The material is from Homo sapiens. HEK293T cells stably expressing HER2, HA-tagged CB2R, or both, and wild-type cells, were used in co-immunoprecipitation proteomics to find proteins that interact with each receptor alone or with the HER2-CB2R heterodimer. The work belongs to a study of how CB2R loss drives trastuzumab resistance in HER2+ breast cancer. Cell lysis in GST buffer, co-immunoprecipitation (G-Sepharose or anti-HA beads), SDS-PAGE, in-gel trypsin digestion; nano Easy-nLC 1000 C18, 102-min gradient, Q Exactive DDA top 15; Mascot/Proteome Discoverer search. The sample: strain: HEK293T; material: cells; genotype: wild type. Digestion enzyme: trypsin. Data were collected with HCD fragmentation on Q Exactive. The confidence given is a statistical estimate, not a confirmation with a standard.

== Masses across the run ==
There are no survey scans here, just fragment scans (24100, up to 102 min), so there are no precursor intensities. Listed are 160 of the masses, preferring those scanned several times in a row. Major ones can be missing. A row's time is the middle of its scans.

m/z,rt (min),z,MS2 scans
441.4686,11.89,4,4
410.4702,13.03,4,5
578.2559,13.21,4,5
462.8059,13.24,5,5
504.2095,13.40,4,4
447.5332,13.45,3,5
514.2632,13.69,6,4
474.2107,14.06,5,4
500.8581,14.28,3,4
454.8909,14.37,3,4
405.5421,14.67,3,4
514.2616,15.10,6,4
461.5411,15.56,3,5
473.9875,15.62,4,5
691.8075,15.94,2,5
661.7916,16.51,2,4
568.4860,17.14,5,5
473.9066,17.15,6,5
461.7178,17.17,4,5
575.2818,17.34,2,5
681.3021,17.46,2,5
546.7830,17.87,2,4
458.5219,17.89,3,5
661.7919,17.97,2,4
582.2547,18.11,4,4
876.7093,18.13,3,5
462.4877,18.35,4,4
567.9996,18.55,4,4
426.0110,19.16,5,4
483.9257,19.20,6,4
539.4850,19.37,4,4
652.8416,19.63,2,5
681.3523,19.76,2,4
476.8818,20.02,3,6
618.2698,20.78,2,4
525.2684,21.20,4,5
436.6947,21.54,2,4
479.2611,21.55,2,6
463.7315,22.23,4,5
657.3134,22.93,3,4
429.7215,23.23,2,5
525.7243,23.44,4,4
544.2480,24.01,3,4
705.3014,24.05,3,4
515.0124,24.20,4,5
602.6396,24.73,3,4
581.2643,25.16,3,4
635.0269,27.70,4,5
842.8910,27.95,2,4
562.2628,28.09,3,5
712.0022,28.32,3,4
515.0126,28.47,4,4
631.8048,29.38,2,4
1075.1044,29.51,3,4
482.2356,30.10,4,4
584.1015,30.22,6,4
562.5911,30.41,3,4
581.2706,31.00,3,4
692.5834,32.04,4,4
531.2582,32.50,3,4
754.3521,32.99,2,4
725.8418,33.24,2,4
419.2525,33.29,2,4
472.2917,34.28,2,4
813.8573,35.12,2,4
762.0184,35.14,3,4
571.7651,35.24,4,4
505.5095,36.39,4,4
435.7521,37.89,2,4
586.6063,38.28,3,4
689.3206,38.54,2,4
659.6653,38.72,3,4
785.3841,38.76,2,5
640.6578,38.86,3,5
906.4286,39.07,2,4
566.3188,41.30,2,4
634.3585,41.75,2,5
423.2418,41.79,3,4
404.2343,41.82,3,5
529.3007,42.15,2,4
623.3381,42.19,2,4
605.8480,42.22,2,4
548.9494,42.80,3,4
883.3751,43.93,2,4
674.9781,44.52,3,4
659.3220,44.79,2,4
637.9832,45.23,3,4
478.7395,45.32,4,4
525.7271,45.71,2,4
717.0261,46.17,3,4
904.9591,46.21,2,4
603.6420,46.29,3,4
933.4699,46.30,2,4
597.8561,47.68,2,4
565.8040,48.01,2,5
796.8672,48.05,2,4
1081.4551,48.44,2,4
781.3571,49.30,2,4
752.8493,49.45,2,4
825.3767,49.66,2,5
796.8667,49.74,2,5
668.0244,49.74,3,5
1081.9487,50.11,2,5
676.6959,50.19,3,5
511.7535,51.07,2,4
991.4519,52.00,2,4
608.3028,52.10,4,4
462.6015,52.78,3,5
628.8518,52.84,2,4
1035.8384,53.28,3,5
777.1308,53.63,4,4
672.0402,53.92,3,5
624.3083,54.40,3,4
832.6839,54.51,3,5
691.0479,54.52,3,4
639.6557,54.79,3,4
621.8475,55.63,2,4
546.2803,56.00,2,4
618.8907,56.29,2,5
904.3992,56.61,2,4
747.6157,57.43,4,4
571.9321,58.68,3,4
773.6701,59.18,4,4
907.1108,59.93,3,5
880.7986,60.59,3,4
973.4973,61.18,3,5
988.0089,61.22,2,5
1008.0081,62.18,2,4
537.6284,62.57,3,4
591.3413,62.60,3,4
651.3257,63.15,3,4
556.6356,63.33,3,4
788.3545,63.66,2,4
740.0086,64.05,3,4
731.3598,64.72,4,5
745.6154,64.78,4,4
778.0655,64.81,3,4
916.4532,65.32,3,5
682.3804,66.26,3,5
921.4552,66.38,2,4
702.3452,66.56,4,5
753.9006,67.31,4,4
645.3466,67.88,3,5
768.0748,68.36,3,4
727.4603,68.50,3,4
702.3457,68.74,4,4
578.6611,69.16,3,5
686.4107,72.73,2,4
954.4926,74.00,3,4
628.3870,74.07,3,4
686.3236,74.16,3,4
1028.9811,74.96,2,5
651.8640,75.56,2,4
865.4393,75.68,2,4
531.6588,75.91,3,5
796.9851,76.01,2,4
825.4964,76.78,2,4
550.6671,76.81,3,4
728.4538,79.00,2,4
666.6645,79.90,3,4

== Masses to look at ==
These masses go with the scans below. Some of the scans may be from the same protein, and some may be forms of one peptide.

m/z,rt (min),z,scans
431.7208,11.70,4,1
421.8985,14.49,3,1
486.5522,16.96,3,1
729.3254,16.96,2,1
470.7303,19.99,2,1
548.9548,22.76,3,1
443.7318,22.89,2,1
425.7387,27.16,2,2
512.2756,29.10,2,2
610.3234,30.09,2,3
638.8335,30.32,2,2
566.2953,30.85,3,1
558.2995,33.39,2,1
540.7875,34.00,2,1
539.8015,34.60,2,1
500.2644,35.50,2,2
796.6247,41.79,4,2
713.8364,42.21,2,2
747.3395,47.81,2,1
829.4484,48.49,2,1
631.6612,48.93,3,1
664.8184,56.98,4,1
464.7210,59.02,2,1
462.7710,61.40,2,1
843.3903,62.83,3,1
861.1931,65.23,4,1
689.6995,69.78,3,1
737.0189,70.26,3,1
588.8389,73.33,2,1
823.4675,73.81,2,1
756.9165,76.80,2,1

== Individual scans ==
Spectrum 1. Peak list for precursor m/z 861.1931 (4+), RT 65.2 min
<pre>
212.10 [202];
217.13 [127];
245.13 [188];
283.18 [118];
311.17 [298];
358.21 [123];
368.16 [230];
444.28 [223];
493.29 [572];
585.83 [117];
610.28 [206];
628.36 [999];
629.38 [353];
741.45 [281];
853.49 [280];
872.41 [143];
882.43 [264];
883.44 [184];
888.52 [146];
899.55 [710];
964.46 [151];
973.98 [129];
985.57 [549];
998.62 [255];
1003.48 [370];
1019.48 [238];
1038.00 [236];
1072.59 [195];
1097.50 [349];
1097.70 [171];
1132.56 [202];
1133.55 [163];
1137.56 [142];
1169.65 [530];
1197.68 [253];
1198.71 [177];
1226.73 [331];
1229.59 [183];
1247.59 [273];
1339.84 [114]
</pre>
Ranking:
1) ESSVDRPTFLDKDGGLVEEPTPSPFLPSPSLK	0.90
Identified fragments:
ion	m/z
y(4)	444.28
y(6)	628.36
y(7)	741.45
y(8)	888.52
y(9)	985.57
y(9)++	493.29
y(11)	1169.65
b(8)	872.41
b(9)	1019.48
b(10)	1132.56
b(11)	1247.59
b(19)++	1038.00
b(11)-H2O	1229.59
b(18)-H2O++	964.46
int PF-CO	217.13
int PF	245.13
int PFL	358.21

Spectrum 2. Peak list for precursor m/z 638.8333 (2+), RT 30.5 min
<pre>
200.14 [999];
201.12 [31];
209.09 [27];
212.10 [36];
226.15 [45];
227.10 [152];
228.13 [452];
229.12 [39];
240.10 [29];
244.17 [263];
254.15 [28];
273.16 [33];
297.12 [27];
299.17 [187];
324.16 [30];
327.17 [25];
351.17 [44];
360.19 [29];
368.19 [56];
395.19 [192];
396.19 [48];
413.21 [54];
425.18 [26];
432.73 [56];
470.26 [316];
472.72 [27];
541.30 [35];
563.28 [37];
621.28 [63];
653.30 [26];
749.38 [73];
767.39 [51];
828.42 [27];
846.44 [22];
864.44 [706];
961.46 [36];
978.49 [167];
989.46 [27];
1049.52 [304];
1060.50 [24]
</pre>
Ranking:
1) [+57.0215]-GLANPEPAPEPK	0.70
Identified fragments:
ion	m/z
y(2)	244.17
y(4)	470.26
y(5)	541.30
y(7)	767.39
y(8)	864.44
y(8)++	432.73
y(9)	978.49
y(10)	1049.52
b(2)	228.13
b(3)	299.17
b(4)	413.21
y(2)-H2O	226.15
y(7)-H2O	749.38
y(8)-H2O	846.44
y(9)-NH3	961.46
b(4)-NH3	396.19
a(2)	200.14
int PE-H2O	209.09
int NP	212.10
int PE	227.10
int PEP	324.16
int PEPA	395.19
int PEPAPE	621.28

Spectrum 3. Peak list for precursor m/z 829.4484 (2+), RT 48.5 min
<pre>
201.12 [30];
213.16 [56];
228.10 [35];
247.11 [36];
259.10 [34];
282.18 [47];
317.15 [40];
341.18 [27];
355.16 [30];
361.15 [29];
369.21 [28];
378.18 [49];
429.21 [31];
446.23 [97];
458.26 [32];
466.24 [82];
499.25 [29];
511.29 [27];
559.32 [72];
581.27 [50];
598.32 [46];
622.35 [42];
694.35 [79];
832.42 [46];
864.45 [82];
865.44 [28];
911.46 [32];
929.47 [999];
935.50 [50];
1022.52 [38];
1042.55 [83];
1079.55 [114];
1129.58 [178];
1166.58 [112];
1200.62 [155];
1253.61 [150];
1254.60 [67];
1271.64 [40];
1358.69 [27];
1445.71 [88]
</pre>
Ranking:
1) VLSSAASLPGSELPSSR	0.99
Identified fragments:
ion	m/z
y(4)	446.23
y(5)	559.32
y(8)	832.42
y(9)	929.47
y(10)	1042.55
y(11)	1129.58
y(12)	1200.62
y(13)	1271.64
y(14)	1358.69
y(15)	1445.71
b(2)	213.16
b(5)	458.26
y(4)-NH3	429.21
y(9)-H2O	911.46
b(3)-H2O	282.18
b(4)-H2O	369.21
b(6)-H2O	511.29
b(7)-H2O	598.32
int LS	201.12
int SSAA	317.15

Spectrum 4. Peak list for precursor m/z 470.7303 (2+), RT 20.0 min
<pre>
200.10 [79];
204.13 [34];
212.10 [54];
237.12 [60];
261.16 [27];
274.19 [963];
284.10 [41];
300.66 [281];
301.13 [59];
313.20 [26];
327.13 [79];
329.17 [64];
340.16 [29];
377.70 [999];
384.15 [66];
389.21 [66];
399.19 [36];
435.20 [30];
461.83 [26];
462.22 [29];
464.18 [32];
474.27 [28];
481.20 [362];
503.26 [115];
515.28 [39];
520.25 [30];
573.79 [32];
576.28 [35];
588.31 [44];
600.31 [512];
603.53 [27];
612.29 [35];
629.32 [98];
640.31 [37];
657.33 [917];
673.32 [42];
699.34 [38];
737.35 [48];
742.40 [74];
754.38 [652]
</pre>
Ranking:
1) GEPGPNDVR	0.99
Identified fragments:
ion	m/z
y(2)	274.19
y(3)	389.21
y(4)	503.26
y(5)	600.31
y(5)++	300.66
y(6)	657.33
y(6)++	329.17
y(7)	754.38
y(7)++	377.70
y(6)-NH3	640.31
y(7)-NH3	737.35
int PN	212.10
int PND	327.13
int GPND	384.15
int PGPND	481.20

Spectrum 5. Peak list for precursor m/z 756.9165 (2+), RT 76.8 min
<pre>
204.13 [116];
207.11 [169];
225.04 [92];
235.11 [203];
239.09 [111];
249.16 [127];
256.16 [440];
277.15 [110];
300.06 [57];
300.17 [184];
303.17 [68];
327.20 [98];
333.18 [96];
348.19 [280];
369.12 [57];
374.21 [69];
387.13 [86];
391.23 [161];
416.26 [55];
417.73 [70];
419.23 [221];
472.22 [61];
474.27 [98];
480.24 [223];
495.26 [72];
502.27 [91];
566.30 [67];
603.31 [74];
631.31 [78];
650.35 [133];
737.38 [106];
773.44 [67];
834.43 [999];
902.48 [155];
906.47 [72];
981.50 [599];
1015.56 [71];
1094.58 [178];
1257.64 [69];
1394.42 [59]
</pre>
Ranking:
1) AIAYLFPSGLFEK[+57.0215]	0.45
2) AIAYLFPSGLFE[+57.0215]K	0.30
Identified fragments, taking the likeliest candidate:
ion	m/z
y(1)	204.13
y(2)	333.18
y(3)	480.24
y(5)	650.35
y(6)	737.38
y(7)	834.43
y(7)++	417.73
y(8)	981.50
y(9)	1094.58
y(10)	1257.64
b(3)	256.16
b(4)	419.23
b(9)-H2O	902.48
b(10)-H2O	1015.56
a(4)	391.23
int AY-CO	207.11
int AY	235.11
int YL-CO	249.16
int YL	277.15
int IAY	348.19
int AYLF	495.26
int PSGLF	502.27
int PSGLFE	631.31

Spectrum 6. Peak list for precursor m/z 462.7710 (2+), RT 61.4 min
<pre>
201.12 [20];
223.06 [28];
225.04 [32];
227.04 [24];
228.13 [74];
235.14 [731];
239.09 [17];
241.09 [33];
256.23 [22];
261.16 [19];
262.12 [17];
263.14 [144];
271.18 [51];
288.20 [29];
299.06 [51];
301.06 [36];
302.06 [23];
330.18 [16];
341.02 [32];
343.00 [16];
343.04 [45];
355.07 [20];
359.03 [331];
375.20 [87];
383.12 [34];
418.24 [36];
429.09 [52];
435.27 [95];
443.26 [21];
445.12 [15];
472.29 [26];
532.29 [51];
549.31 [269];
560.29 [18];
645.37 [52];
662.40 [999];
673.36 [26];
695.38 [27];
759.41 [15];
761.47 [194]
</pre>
Ranking:
1) YVLNFLR	0.99
Identified fragments:
ion	m/z
y(2)	288.20
y(3)	435.27
y(4)	549.31
y(5)	662.40
y(6)	761.47
b(2)	263.14
y(2)-NH3	271.18
y(3)-NH3	418.24
y(4)-NH3	532.29
y(5)-NH3	645.37
a(2)	235.14
int LN	228.13
int FL	261.16
int NF	262.12
int LNF	375.20

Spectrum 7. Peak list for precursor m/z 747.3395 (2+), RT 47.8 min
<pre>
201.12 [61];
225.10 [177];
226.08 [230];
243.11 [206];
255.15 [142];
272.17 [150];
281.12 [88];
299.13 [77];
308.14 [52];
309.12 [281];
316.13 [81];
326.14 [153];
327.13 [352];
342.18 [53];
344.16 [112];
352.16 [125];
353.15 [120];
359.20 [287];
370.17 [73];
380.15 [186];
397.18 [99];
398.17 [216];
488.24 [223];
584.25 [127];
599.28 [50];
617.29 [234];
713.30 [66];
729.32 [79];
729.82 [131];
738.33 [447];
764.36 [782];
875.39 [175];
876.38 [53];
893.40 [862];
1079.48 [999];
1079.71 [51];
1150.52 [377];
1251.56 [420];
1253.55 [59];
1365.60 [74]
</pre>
Ranking:
1) QNTAWEFEESPR	0.99
Identified fragments:
ion	m/z
y(2)	272.17
y(3)	359.20
y(4)	488.24
y(5)	617.29
y(6)	764.36
y(7)	893.40
y(8)	1079.48
y(9)	1150.52
y(10)	1251.56
y(11)	1365.60
b(2)	243.11
b(3)	344.16
y(2)-NH3	255.15
y(3)-NH3	342.18
y(5)-H2O	599.28
y(7)-H2O	875.39
b(2)-H2O	225.10
b(2)-NH3	226.08
b(3)-H2O	326.14
b(3)-NH3	327.13
b(4)-H2O	397.18
b(4)-NH3	398.17
b(5)-NH3	584.25
precursor-H2O++	738.33
int WE	316.13

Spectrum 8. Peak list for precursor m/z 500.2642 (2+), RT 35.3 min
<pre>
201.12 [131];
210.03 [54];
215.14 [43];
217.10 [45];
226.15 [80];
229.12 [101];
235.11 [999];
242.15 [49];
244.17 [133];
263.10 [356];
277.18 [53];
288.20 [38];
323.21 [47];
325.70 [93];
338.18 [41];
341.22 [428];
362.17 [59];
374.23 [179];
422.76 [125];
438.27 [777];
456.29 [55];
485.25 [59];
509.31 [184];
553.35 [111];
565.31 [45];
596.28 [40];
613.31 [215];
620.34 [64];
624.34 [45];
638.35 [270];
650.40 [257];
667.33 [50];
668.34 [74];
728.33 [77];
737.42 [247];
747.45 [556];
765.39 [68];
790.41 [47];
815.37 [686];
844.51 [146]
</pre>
Ranking:
1) DFVEAPPPK	0.99
Identified fragments:
ion	m/z
y(2)	244.17
y(3)	341.22
y(4)	438.27
y(5)	509.31
y(6)	638.35
y(7)	737.42
b(2)	263.10
b(3)	362.17
y(2)-H2O	226.15
y(3)-H2O	323.21
y(6)-H2O	620.34
a(2)	235.11
int VE-CO	201.12
int VE	229.12

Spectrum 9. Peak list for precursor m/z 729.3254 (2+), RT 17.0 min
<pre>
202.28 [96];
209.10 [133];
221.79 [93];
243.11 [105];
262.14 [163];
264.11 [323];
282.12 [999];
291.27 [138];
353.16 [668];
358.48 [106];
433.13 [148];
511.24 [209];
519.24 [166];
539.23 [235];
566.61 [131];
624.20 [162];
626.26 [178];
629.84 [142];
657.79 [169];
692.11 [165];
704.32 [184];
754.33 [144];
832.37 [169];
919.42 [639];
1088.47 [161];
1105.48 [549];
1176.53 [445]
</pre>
Ranking:
1) SGHAWSGAANQEDK	0.99
Identified fragments:
ion	m/z
y(2)	262.14
y(4)	519.24
y(6)	704.32
y(8)	832.37
y(9)	919.42
y(10)	1105.48
y(11)	1176.53
b(3)	282.12
b(4)	353.16
b(5)	539.23
b(6)	626.26
b(8)	754.33
y(10)-NH3	1088.47
b(3)-H2O	264.11
a(5)	511.24
int HA	209.10
int NQ	243.11

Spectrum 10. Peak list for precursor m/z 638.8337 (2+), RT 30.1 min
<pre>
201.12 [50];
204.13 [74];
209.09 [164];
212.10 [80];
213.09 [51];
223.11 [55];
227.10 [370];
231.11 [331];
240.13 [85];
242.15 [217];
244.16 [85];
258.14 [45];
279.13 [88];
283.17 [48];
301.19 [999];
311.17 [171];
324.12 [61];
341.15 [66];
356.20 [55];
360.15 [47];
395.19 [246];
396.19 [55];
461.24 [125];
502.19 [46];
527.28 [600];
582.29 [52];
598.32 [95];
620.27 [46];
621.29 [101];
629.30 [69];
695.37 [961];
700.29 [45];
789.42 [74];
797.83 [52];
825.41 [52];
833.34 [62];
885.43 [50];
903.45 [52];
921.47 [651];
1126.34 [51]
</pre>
Ranking:
1) GLANPEPAPEPK[+57.0215]	0.65
2) GLANPEPAPE[+57.0215]PK	0.05
Identified fragments, taking the likeliest candidate:
ion	m/z
y(1)	204.13
y(2)	301.19
y(4)	527.28
y(5)	598.32
y(6)	695.37
y(8)	921.47
y(8)++	461.24
b(3)	242.15
b(4)	356.20
b(6)	582.29
y(2)-H2O	283.17
int PE-H2O	209.09
int NP	212.10
int PE	227.10
int NPE	341.15
int PEPA	395.19
int PEPAPE	621.29

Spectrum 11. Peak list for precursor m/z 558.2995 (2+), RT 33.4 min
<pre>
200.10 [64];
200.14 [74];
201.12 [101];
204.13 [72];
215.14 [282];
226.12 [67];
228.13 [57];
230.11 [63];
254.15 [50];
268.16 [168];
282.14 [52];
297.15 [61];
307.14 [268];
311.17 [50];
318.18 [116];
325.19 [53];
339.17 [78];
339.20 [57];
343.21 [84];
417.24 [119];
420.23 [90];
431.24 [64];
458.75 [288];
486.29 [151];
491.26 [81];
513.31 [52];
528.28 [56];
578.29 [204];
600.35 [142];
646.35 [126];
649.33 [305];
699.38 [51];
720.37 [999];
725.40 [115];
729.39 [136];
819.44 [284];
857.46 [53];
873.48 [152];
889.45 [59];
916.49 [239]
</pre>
Ranking:
1) AGAPVAASALC[+57.0215]K	0.99
Identified fragments:
ion	m/z
y(2)	307.14
y(3)	420.23
y(4)	491.26
y(5)	578.29
y(6)	649.33
y(7)	720.37
y(8)	819.44
y(9)	916.49
y(9)++	458.75
b(3)	200.10
b(4)	297.15
int GAP	226.12
int AAS	230.11
int APV	268.16
int GAPV	325.19
int APVA	339.20

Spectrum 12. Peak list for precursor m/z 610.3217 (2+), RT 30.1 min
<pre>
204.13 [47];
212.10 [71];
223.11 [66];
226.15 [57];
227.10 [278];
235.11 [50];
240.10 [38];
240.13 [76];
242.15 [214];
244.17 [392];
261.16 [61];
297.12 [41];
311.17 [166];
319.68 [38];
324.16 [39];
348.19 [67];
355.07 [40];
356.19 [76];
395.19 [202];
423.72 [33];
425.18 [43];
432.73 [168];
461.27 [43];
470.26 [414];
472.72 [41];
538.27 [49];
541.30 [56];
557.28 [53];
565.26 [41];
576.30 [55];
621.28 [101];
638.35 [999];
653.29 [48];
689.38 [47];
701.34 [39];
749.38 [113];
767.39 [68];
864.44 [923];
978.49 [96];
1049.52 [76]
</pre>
Ranking:
1) GLANPEPAPEPK	0.99
Identified fragments:
ion	m/z
y(2)	244.17
y(4)	470.26
y(5)	541.30
y(6)	638.35
y(6)++	319.68
y(7)	767.39
y(8)	864.44
y(8)++	432.73
y(9)	978.49
y(10)	1049.52
b(3)	242.15
b(4)	356.19
y(2)-H2O	226.15
y(7)-H2O	749.38
y(8)-H2O++	423.72
b(6)-NH3	565.26
int NP	212.10
int PE	227.10
int PEP	324.16
int PEPA	395.19
int PEPAPE	621.28

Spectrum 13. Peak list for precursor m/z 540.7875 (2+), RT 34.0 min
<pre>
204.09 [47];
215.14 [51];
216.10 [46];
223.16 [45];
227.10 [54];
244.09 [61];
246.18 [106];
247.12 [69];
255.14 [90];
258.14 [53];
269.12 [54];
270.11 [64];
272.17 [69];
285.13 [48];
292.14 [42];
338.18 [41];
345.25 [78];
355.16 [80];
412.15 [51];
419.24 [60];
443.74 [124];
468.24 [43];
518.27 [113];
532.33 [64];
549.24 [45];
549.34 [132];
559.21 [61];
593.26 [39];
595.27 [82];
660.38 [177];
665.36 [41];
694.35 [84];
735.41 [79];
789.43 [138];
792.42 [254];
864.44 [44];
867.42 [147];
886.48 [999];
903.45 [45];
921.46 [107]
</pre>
Ranking:
1) [+57.0215]-HPEQIFPR	0.55
2) H[+57.0215]PEQIFPR	0.35
Identified fragments, taking the likeliest candidate:
ion	m/z
y(2)	272.17
y(3)	419.24
y(4)	532.33
y(5)	660.38
y(6)	789.43
y(7)	886.48
y(7)++	443.74
b(2)	292.14
b(4)	549.24
y(2)-NH3	255.14
int PE	227.10
int PEQ	355.16
int PEQI	468.24

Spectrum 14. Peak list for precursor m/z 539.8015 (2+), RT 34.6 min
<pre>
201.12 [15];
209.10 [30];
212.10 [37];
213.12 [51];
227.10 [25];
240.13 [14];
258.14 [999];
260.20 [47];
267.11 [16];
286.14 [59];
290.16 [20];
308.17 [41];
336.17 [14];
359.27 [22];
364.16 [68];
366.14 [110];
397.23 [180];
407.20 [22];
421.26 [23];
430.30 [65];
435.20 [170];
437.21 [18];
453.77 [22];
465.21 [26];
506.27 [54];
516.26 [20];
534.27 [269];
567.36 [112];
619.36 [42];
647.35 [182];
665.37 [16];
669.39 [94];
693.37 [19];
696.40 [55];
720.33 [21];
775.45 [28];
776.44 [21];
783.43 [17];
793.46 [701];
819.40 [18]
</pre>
Ranking:
1) [+57.0215]-DLPEHAVLK	0.55
2) D[+57.0215]LPEHAVLK	0.30
Identified fragments, taking the likeliest candidate:
ion	m/z
y(2)	260.20
y(3)	359.27
y(4)	430.30
y(5)	567.36
y(6)	696.40
y(7)	793.46
y(7)++	397.23
y(8)++	453.77
b(2)	286.14
b(6)	720.33
b(7)	819.40
y(7)-H2O	775.45
a(2)	258.14
int HA	209.10
int PE	227.10
int EH	267.11
int HAV	308.17
int PEH	364.16
int HAVL	421.26
int PEHA	435.20
int EHAV	437.21
int PEHAV	534.27
int PEHAVL	647.35

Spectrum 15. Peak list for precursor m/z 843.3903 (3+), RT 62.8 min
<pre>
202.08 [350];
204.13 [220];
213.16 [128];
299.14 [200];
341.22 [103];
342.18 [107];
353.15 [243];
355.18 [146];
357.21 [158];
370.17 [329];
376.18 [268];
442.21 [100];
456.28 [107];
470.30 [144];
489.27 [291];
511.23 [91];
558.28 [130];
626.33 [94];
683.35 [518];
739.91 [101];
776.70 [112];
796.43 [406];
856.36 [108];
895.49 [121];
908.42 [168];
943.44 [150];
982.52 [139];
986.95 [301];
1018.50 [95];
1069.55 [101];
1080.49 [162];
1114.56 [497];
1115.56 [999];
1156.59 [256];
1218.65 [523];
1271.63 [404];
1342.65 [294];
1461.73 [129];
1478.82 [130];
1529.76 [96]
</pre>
Ranking:
1) SNPAWSAGGGDWADSSSVLGHLGDGK	0.99
Identified fragments:
ion	m/z
y(2)	204.13
y(4)	376.18
y(5)	489.27
y(6)	626.33
y(7)	683.35
y(7)++	342.18
y(8)	796.43
y(9)	895.49
y(10)	982.52
y(11)	1069.55
y(12)	1156.59
y(13)	1271.63
y(14)	1342.65
y(20)++	943.44
y(21)++	986.95
b(2)	202.08
b(3)	299.14
b(4)	370.17
b(4)-NH3	353.15
int VL	213.16
int PAW	355.18
int SVLG	357.21

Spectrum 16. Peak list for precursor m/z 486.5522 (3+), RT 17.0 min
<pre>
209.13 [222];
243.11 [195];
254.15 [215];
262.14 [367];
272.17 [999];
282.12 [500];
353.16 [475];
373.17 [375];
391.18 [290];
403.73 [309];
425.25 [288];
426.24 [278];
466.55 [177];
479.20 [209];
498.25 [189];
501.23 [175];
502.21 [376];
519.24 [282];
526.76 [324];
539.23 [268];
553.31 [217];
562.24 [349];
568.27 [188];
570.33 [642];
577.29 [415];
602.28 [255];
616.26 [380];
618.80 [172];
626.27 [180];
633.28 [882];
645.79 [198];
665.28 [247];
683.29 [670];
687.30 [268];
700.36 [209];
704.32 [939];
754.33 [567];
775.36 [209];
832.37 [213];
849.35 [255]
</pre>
The same neutral mass as scan 9, in a different charge state and at about the same time. Recurring here: that scan's b(4), b(5), b(6), b(8), y(2), y(4), y(6) and y(8).
Ranking:
1) SGHAWSGAANQEDK	0.99
Identified fragments:
ion	m/z
y(2)	262.14
y(3)	391.18
y(4)	519.24
y(5)	633.28
y(6)	704.32
y(7)	775.36
y(8)	832.37
b(3)	282.12
b(4)	353.16
b(5)	539.23
b(6)	626.27
b(7)	683.29
b(8)	754.33
y(3)-H2O	373.17
y(4)-H2O	501.23
y(4)-NH3	502.21
y(5)-NH3	616.26
y(6)-NH3	687.30
b(7)-H2O	665.28
int NQ	243.11

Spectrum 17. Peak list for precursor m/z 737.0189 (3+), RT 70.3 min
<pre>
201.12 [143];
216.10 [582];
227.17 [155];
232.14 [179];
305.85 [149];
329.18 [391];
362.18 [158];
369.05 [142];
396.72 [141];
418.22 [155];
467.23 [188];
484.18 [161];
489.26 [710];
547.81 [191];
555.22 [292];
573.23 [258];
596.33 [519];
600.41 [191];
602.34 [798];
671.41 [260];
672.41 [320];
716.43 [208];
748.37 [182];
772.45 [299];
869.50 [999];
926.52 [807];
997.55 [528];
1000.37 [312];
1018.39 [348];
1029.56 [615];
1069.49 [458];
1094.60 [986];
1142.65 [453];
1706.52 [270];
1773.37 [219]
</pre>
Ranking:
1) EGSGGNAWDSGPPAGPGILAWGR	0.99
Identified fragments:
ion	m/z
y(2)	232.14
y(3)	418.22
y(4)	489.26
y(5)	602.34
y(7)	772.45
y(8)	869.50
y(9)	926.52
y(10)	997.55
y(11)	1094.60
y(11)++	547.81
y(12)++	596.33
b(7)	573.23
b(11)	1018.39
b(6)-H2O	484.18
b(7)-H2O	555.22
b(11)-H2O	1000.37
int IL	227.17

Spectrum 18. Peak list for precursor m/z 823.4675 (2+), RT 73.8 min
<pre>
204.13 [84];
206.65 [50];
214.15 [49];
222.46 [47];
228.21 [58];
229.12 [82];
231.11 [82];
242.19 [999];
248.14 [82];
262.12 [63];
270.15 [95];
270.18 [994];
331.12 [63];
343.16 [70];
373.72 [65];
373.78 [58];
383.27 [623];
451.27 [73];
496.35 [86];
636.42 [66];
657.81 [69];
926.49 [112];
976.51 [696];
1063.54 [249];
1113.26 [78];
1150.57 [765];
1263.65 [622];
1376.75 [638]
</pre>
Ranking:
1) [+57.0215]-VLLLSSPGLEELYR	0.35
Identified fragments:
ion	m/z
y(3)	451.27
y(8)	976.51
y(9)	1063.54
y(10)	1150.57
y(11)	1263.65
y(12)	1376.75
b(2)	270.18
b(3)	383.27
b(4)	496.35
a(2)	242.19

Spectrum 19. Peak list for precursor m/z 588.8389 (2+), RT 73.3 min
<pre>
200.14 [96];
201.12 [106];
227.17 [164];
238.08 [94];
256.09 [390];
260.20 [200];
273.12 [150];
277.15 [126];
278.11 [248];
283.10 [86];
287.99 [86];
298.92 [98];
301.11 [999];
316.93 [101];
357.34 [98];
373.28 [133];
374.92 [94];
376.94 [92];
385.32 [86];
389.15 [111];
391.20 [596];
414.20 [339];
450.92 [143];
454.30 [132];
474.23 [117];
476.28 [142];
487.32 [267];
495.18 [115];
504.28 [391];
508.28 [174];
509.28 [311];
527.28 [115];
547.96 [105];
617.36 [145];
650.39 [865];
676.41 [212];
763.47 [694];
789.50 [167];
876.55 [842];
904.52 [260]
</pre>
Ranking:
1) [+57.0215]-DQLIYNLLK	0.60
2) D[+57.0215]QLIYNLLK	0.15
Identified fragments, taking the likeliest candidate:
ion	m/z
y(2)	260.20
y(3)	373.28
y(4)	487.32
y(5)	650.39
y(6)	763.47
y(7)	876.55
b(2)	301.11
b(3)	414.20
b(4)	527.28
b(2)-H2O	283.10
b(4)-H2O	509.28
a(2)	273.12
int LI	227.17
int IY	277.15
int YN	278.11
int IYN	391.20
int LIYN	504.28

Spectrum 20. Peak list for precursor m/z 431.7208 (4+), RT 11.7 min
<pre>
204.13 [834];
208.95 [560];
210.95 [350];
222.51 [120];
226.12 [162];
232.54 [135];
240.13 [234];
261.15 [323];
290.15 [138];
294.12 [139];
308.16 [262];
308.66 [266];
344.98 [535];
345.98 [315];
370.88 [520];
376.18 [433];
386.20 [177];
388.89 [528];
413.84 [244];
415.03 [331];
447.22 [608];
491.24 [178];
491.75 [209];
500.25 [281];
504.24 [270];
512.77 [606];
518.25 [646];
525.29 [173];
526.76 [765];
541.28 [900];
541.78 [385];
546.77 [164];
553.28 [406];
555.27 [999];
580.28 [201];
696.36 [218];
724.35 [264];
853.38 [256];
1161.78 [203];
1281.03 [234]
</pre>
Ranking:
1) [+57.0215]-KAEGGGGGGRPGAPAAGDGK	0.20
2) K[+57.0215]AEGGGGGGRPGAPAAGDGK	0.10
Identified fragments, taking the likeliest candidate:
ion	m/z
y(2)	204.13
y(4)	376.18
y(5)	447.22
y(6)	518.25
y(7)++	308.16
b(3)	386.20
b(5)	500.25
b(11)++	491.24
b(13)++	555.27
y(13)-H2O++	546.77
b(2)-NH3	240.13
int PGA	226.12

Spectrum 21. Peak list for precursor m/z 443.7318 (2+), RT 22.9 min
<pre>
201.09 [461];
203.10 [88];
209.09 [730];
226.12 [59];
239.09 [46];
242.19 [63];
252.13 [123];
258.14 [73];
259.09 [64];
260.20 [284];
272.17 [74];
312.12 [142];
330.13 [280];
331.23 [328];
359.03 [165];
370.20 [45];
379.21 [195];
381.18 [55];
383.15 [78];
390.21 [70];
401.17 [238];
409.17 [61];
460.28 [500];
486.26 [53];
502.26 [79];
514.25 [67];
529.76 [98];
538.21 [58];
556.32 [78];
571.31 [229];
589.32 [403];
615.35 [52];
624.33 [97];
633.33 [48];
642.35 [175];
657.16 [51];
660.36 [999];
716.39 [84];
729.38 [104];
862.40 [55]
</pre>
Ranking:
1) EPAEEALK	0.99
Identified fragments:
ion	m/z
y(2)	260.20
y(3)	331.23
y(4)	460.28
y(5)	589.32
y(6)	660.36
y(7)++	379.21
y(2)-H2O	242.19
y(5)-H2O	571.31
y(6)-H2O	642.35
y(7)-H2O++	370.20
b(2)-H2O	209.09
b(4)-H2O	409.17
b(5)-H2O	538.21
int AE	201.09
int EE	259.09
int AEE-H2O	312.12
int AEE	330.13
int AEEA	401.17

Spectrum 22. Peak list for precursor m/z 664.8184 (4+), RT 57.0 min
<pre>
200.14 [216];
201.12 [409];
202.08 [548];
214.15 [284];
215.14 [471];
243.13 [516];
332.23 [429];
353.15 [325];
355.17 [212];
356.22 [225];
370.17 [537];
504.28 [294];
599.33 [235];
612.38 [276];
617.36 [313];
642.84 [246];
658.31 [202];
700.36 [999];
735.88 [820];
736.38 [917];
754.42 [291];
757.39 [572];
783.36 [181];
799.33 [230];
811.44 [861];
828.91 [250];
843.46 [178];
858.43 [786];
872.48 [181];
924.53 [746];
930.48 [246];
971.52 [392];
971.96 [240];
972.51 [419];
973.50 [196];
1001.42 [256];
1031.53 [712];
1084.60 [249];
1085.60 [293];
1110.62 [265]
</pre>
Compared with scan 15, the neutral mass is about 128.10 Da heavier. Shared peaks include scan 15's b(2) and b(4). Shifted by that mass: scan 15's y(2) to 332.23 (y(3) here), y(4) to 504.28 (y(5) here), y(5) to 617.36 (y(6) here), y(6) to 754.42 (y(7) here), y(7) to 811.44 (y(8) here).
Ranking:
1) SNPAWSAGGGDWADSSSVLGHLGDGKK	0.99
Identified fragments:
ion	m/z
y(3)	332.23
y(5)	504.28
y(6)	617.36
y(7)	754.42
y(8)	811.44
y(9)	924.53
y(11)	1110.62
y(12)++	599.33
y(13)++	642.84
y(14)++	700.36
y(15)++	735.88
y(16)++	828.91
y(20)++	971.96
b(2)	202.08
b(4)	370.17
b(4)-NH3	353.15
int PAW	355.17
y(15)++ iso1	736.38

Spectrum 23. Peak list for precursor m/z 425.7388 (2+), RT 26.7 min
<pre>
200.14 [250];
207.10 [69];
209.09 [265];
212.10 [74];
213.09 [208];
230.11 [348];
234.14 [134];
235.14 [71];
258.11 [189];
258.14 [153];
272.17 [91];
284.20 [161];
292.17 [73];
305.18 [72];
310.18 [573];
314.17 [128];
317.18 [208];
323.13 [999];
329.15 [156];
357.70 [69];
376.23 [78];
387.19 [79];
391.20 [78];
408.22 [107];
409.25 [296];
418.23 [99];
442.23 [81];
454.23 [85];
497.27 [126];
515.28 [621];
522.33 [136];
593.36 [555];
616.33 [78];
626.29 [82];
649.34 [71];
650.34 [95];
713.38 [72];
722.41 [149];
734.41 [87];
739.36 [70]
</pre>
Ranking:
1) [+57.0215]-AEAIVYK	0.85
Identified fragments:
ion	m/z
y(2)	310.18
y(3)	409.25
y(4)	522.33
y(5)	593.36
y(6)	722.41
b(2)	258.11
b(3)	329.15
b(4)	442.23
y(2)-H2O	292.17
a(2)	230.11
int AIV	284.20
int EAI	314.17

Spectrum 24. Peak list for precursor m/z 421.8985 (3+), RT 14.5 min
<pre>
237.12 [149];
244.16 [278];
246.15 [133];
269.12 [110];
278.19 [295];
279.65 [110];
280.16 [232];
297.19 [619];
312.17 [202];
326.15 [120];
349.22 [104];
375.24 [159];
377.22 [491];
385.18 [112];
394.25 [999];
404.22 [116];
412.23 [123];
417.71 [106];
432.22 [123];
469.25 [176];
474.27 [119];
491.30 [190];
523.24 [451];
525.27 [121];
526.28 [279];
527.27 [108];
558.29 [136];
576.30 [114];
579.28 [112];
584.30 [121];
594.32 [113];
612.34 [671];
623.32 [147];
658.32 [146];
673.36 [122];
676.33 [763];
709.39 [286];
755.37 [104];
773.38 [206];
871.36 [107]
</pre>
Ranking:
1) KAPPPPPTSM[+15.9949]PK	0.99
Identified fragments:
ion	m/z
y(2)	244.16
y(5)	579.28
y(6)	676.33
y(7)	773.38
b(3)	297.19
b(4)	394.25
b(5)	491.30
b(5)++	246.15
y(6)-CH4SO	612.34
y(6)-H2O	658.32
y(7)-CH4SO	709.39
y(7)-H2O	755.37
b(3)-NH3	280.16
b(4)-NH3	377.22
b(5)-NH3	474.27

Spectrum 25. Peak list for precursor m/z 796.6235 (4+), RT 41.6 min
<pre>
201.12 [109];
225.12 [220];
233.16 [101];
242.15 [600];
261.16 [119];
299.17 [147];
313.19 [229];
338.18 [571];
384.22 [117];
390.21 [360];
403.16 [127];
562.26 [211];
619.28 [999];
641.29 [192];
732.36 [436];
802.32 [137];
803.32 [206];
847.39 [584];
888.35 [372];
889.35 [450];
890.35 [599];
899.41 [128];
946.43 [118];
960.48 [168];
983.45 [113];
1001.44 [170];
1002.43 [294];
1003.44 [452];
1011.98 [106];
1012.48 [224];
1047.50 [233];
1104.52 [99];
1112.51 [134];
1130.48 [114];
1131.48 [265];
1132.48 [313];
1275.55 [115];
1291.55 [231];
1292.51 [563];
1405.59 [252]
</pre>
Ranking:
1) LQAALDDEE[+57.0215]AGGRPAMEPGNGSLDLGGDSAGR	0.05
2) LQAALDDE[+57.0215]EAGGRPAMEPGNGSLDLGGDSAGR	0.05
3) LQAALDDEEAGGRPAME[+57.0215]PGNGSLDLGGDSAGR	0.05
4) LQAALD[+57.0215]DEEAGGRPAMEPGNGSLDLGGDSAGR	0.05
Identified fragments, taking the likeliest candidate:
ion	m/z
y(4)	390.21
y(6)	562.26
y(7)	619.28
y(8)	732.36
y(9)	847.39
y(10)	960.48
y(11)	1047.50
y(12)	1104.52
b(2)	242.15
b(3)	313.19
b(4)	384.22
b(19)++	983.45
b(2)-NH3	225.12
b(18)-NH3++	946.43
int SL	201.12

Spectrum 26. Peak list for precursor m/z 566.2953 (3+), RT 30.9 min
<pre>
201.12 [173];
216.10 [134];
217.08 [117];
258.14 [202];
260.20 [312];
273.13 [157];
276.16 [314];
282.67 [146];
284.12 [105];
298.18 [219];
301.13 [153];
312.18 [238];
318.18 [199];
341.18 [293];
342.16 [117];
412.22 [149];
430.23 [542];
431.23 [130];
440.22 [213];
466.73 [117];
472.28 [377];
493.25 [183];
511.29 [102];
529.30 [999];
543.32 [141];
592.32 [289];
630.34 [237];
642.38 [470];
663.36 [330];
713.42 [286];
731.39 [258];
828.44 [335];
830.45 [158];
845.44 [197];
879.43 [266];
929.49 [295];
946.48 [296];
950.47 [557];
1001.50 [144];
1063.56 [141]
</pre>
Ranking:
1) GLGHQVATDALVAM[+57.0215]EK	0.35
Identified fragments:
ion	m/z
y(2)	276.16
b(5)	493.25
b(6)	592.32
b(7)	663.36
b(9)	879.43
b(9)++	440.22
b(10)	950.47
b(11)	1063.56
y(2)-H2O	258.14
b(10)-H2O++	466.73

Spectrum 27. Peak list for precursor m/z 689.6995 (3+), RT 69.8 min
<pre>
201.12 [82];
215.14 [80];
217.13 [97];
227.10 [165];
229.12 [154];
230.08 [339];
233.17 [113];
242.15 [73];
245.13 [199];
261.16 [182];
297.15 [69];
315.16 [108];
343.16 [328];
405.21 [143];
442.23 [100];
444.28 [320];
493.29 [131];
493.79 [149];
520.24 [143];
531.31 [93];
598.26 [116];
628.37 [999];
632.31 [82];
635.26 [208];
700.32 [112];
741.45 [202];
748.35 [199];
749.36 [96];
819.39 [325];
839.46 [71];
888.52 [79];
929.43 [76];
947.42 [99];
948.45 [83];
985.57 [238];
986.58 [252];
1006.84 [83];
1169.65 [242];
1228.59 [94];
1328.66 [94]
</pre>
Relative to scan 1, this peptide measures about 1374.67 Da lighter. Shared peaks include scan 1's y(4), y(6), y(7), y(8), y(9), y(9)++ and y(11).
Ranking:
1) DGGLVEEPTPSPFLPSPSLK	0.99
Identified fragments:
ion	m/z
y(4)	444.28
y(5)	531.31
y(6)	628.37
y(7)	741.45
y(8)	888.52
y(9)	985.57
y(9)++	493.29
y(11)	1169.65
b(3)	230.08
b(4)	343.16
b(5)	442.23
b(7)	700.32
a(4)	315.16
int SL	201.12
int PF-CO	217.13
int EP	227.10
int VE	229.12
int PF	245.13
y(9)++ iso1	493.79
y(9) iso1	986.58
Looks chimeric with: IFYPEIEEVQALDDTER (3+, m/z 689.67): b(2) 261.16, y(3) 405.21, y(4) 520.24, y(5) 635.26, y(6) 748.35, y(7) 819.39

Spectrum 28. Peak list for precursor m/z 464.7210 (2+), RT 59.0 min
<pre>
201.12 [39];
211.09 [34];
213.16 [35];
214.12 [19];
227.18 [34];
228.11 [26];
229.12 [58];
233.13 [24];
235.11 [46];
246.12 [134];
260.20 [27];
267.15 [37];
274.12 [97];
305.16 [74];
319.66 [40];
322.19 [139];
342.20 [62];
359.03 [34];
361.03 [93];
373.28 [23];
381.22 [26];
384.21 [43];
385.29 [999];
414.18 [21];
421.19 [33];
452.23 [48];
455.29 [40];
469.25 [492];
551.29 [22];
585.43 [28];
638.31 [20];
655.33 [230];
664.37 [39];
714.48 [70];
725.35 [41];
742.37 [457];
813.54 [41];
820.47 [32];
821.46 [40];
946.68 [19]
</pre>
Ranking:
1) GESWFFR	0.98
Identified fragments:
ion	m/z
y(2)	322.19
y(3)	469.25
y(4)	655.33
y(5)	742.37
y(2)-NH3	305.16
y(3)-NH3	452.23
y(4)-NH3	638.31
y(4)-NH3++	319.66
y(5)-NH3	725.35
int SW-CO	246.12
int SW	274.12
int SWF	421.19
Looks chimeric with: IVEVLLIK (2+, m/z 463.82): b(2) 213.16, y(2) 260.20, b(3) 342.20, y(3) 373.28, y(5) 585.43, y(6) 714.48, y(7) 813.54

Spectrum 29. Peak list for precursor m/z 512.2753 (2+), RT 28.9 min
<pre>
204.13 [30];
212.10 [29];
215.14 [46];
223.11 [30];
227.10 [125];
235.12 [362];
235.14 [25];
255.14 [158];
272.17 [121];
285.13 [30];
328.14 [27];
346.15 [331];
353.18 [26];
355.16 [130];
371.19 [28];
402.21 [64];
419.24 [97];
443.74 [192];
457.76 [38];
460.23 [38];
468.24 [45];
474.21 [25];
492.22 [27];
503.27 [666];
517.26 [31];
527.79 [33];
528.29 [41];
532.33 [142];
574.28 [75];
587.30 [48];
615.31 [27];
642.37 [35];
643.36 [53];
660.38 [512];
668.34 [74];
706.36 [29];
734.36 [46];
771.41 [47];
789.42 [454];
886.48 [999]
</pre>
Ranking:
1) HPEQIFPR	0.99
Identified fragments:
ion	m/z
y(2)	272.17
y(3)	419.24
y(4)	532.33
y(5)	660.38
y(6)	789.42
y(7)	886.48
y(7)++	443.74
b(2)	235.12
b(4)	492.22
y(2)-NH3	255.14
y(3)-NH3	402.21
y(5)-NH3	643.36
y(6)-H2O	771.41
b(3)-H2O	346.15
b(4)-H2O	474.21
b(6)-H2O	734.36
precursor-H2O++	503.27
int PE	227.10
int EQI-H2O	353.18
int PEQ	355.16
int EQI	371.19
int PEQI	468.24
int PEQIF	615.31

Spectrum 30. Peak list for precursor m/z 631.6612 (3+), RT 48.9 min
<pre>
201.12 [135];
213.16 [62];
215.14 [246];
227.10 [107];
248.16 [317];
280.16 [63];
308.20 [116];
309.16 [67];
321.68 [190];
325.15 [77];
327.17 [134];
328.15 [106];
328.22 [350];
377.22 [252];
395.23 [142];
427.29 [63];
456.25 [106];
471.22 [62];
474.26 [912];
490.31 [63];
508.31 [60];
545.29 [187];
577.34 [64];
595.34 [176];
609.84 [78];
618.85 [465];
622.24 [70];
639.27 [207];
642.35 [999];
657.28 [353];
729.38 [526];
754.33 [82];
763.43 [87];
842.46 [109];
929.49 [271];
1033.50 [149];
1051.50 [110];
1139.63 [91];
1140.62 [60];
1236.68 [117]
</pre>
Ranking:
1) ADSGPTQPPLSLSPAPETK	0.99
Identified fragments:
ion	m/z
y(2)	248.16
y(4)	474.26
y(5)	545.29
y(6)	642.35
y(6)++	321.68
y(7)	729.38
y(8)	842.46
y(9)	929.49
y(11)	1139.63
y(12)	1236.68
y(12)++	618.85
b(7)	657.28
b(8)	754.33
b(11)	1051.50
y(4)-H2O	456.25
y(12)-H2O++	609.84
b(7)-H2O	639.27
b(11)-H2O	1033.50
int LS	201.12
int PE	227.10
int PPL	308.20
int PTQ-H2O	309.16
int PTQ	327.17
int PET	328.15
int PPLSL	508.31
int PPLSLS	595.34

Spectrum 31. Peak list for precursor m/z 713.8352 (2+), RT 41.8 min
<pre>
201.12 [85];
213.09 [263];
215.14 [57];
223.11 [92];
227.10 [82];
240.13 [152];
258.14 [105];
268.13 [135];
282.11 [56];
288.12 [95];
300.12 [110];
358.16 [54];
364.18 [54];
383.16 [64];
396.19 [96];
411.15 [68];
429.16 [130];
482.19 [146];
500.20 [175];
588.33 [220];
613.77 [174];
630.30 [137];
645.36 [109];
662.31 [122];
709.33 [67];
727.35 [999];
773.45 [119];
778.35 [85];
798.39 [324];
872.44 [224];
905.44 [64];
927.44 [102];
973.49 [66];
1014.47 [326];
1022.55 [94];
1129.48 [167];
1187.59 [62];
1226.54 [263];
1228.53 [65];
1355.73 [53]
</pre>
Ranking:
1) TVPDSEAPPGWDR	0.99
Identified fragments:
ion	m/z
y(5)	630.30
y(6)	727.35
y(6)++	364.18
y(7)	798.39
y(8)	927.44
y(9)	1014.47
y(10)	1129.48
y(11)	1226.54
y(11)++	613.77
b(2)	201.12
y(6)-H2O	709.33
int PD	213.09
int PDS-H2O	282.11
int SEA	288.12
int PDS	300.12
int PDSE	429.16
int PDSEA	500.20

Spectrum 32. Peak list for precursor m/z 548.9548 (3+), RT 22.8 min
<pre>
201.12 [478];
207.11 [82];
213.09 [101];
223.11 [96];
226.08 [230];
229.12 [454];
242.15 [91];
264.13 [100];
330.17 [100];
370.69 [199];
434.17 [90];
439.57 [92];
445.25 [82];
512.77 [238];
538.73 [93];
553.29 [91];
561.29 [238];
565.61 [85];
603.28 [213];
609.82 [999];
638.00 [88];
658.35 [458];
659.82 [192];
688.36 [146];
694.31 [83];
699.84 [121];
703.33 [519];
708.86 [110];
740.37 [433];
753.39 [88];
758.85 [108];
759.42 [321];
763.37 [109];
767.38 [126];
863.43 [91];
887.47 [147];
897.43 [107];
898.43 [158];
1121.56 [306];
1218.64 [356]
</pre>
Ranking:
1) VETPPPHQAGTQLNR	0.99
Identified fragments:
ion	m/z
y(7)	759.42
y(8)	887.47
y(9)++	512.77
y(10)	1121.56
y(10)++	561.29
y(11)	1218.64
y(11)++	609.82
y(12)++	658.35
y(13)++	708.86
b(2)	229.12
b(3)	330.17
b(7)-H2O	740.37
b(7)-H2O++	370.69
a(2)	201.12
int QL	242.15

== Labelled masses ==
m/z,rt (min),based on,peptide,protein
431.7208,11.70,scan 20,[+57.0215]-KAEGGGGGGRPGAPAAGDGK (only a guess),"HNRNPU, if the peptide is right"
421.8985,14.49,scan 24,KAPPPPPTSM[+15.9949]PK,SEC16A
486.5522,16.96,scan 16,SGHAWSGAANQEDK,TNRC6C
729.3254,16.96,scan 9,SGHAWSGAANQEDK,TNRC6C
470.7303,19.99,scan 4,GEPGPNDVR,LARP1
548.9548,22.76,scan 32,VETPPPHQAGTQLNR,TNRC6C
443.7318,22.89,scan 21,EPAEEALK,TNRC6C
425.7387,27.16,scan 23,[+57.0215]-AEAIVYK,MRPS9
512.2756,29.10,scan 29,HPEQIFPR,MRPS9
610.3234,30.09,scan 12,GLANPEPAPEPK,SEC16A
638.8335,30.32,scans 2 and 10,[+57.0215]-GLANPEPAPEPK (uncertain),"SEC16A, if the peptide is right"
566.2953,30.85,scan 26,GLGHQVATDALVAM[+57.0215]EK (only a guess),"RTCB, if the peptide is right"
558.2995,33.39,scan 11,AGAPVAASALC[+57.0215]K,TNRC6C
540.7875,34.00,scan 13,[+57.0215]-HPEQIFPR (site uncertain),MRPS9
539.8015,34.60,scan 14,[+57.0215]-DLPEHAVLK (site uncertain),HNRNPU
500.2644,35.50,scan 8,DFVEAPPPK,LARP1
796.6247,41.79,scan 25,LQAALDDEE[+57.0215]AGGRPAMEPGNGSLDLGGDSAGR (only a guess),"HNRNPU, if the peptide is right"
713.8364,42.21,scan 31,TVPDSEAPPGWDR,SEC16A
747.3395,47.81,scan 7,QNTAWEFEESPR,TNRC6C
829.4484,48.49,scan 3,VLSSAASLPGSELPSSR,SEC16A
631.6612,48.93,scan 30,ADSGPTQPPLSLSPAPETK,SEC16A
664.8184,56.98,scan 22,SNPAWSAGGGDWADSSSVLGHLGDGKK,TNRC6C
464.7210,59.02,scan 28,GESWFFR,SEC16A
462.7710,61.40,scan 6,YVLNFLR,KCTD6
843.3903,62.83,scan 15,SNPAWSAGGGDWADSSSVLGHLGDGK,TNRC6C
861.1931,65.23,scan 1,ESSVDRPTFLDKDGGLVEEPTPSPFLPSPSLK,TNRC6C
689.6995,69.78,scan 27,DGGLVEEPTPSPFLPSPSLK,TNRC6C
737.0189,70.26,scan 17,EGSGGNAWDSGPPAGPGILAWGR,TNRC6C
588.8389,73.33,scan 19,[+57.0215]-DQLIYNLLK (uncertain),"LDHA, if the peptide is right"
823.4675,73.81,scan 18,[+57.0215]-VLLLSSPGLEELYR (only a guess),"CCAR2, if the peptide is right"
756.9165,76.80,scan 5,AIAYLFPSGLFEK[+57.0215] (only a guess),"MRPS9, if the peptide is right"

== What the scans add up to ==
- Scans 1, 7, 9, 11, 15, 16, 17, 21, 22, 27 and 32: 10 peptides of Trinucleotide repeat-containing gene 6C protein (TNRC6C, Q9HCJ0). These scans cover residues 501-523, 666-677, 764-777, 798-824, 985-999, 1065-1076, 1162-1169 and 1216-1247 of its 1936 residues.
- Scans 3, 12, 24, 28, 30 and 31: 6 peptides of Protein transport protein Sec16A (SEC16A, O15027). These scans cover residues 2058-2089, 2105-2111, 2151-2162 and 2253-2281 of its 2357 residues. Scans 2 and 10 may belong here too.
- Scans 4 and 8: 2 peptides of La-related protein 1 (LARP1, Q6PKG0). These scans cover residues 37-45 and 115-123 of its 1096 residues.
- Scans 13, 23 and 29: 2 peptides of Small ribosomal subunit protein uS9m (MRPS9, P82933). These scans cover residues 127-134 and 281-287 of its 396 residues. Scan 5 may belong here too.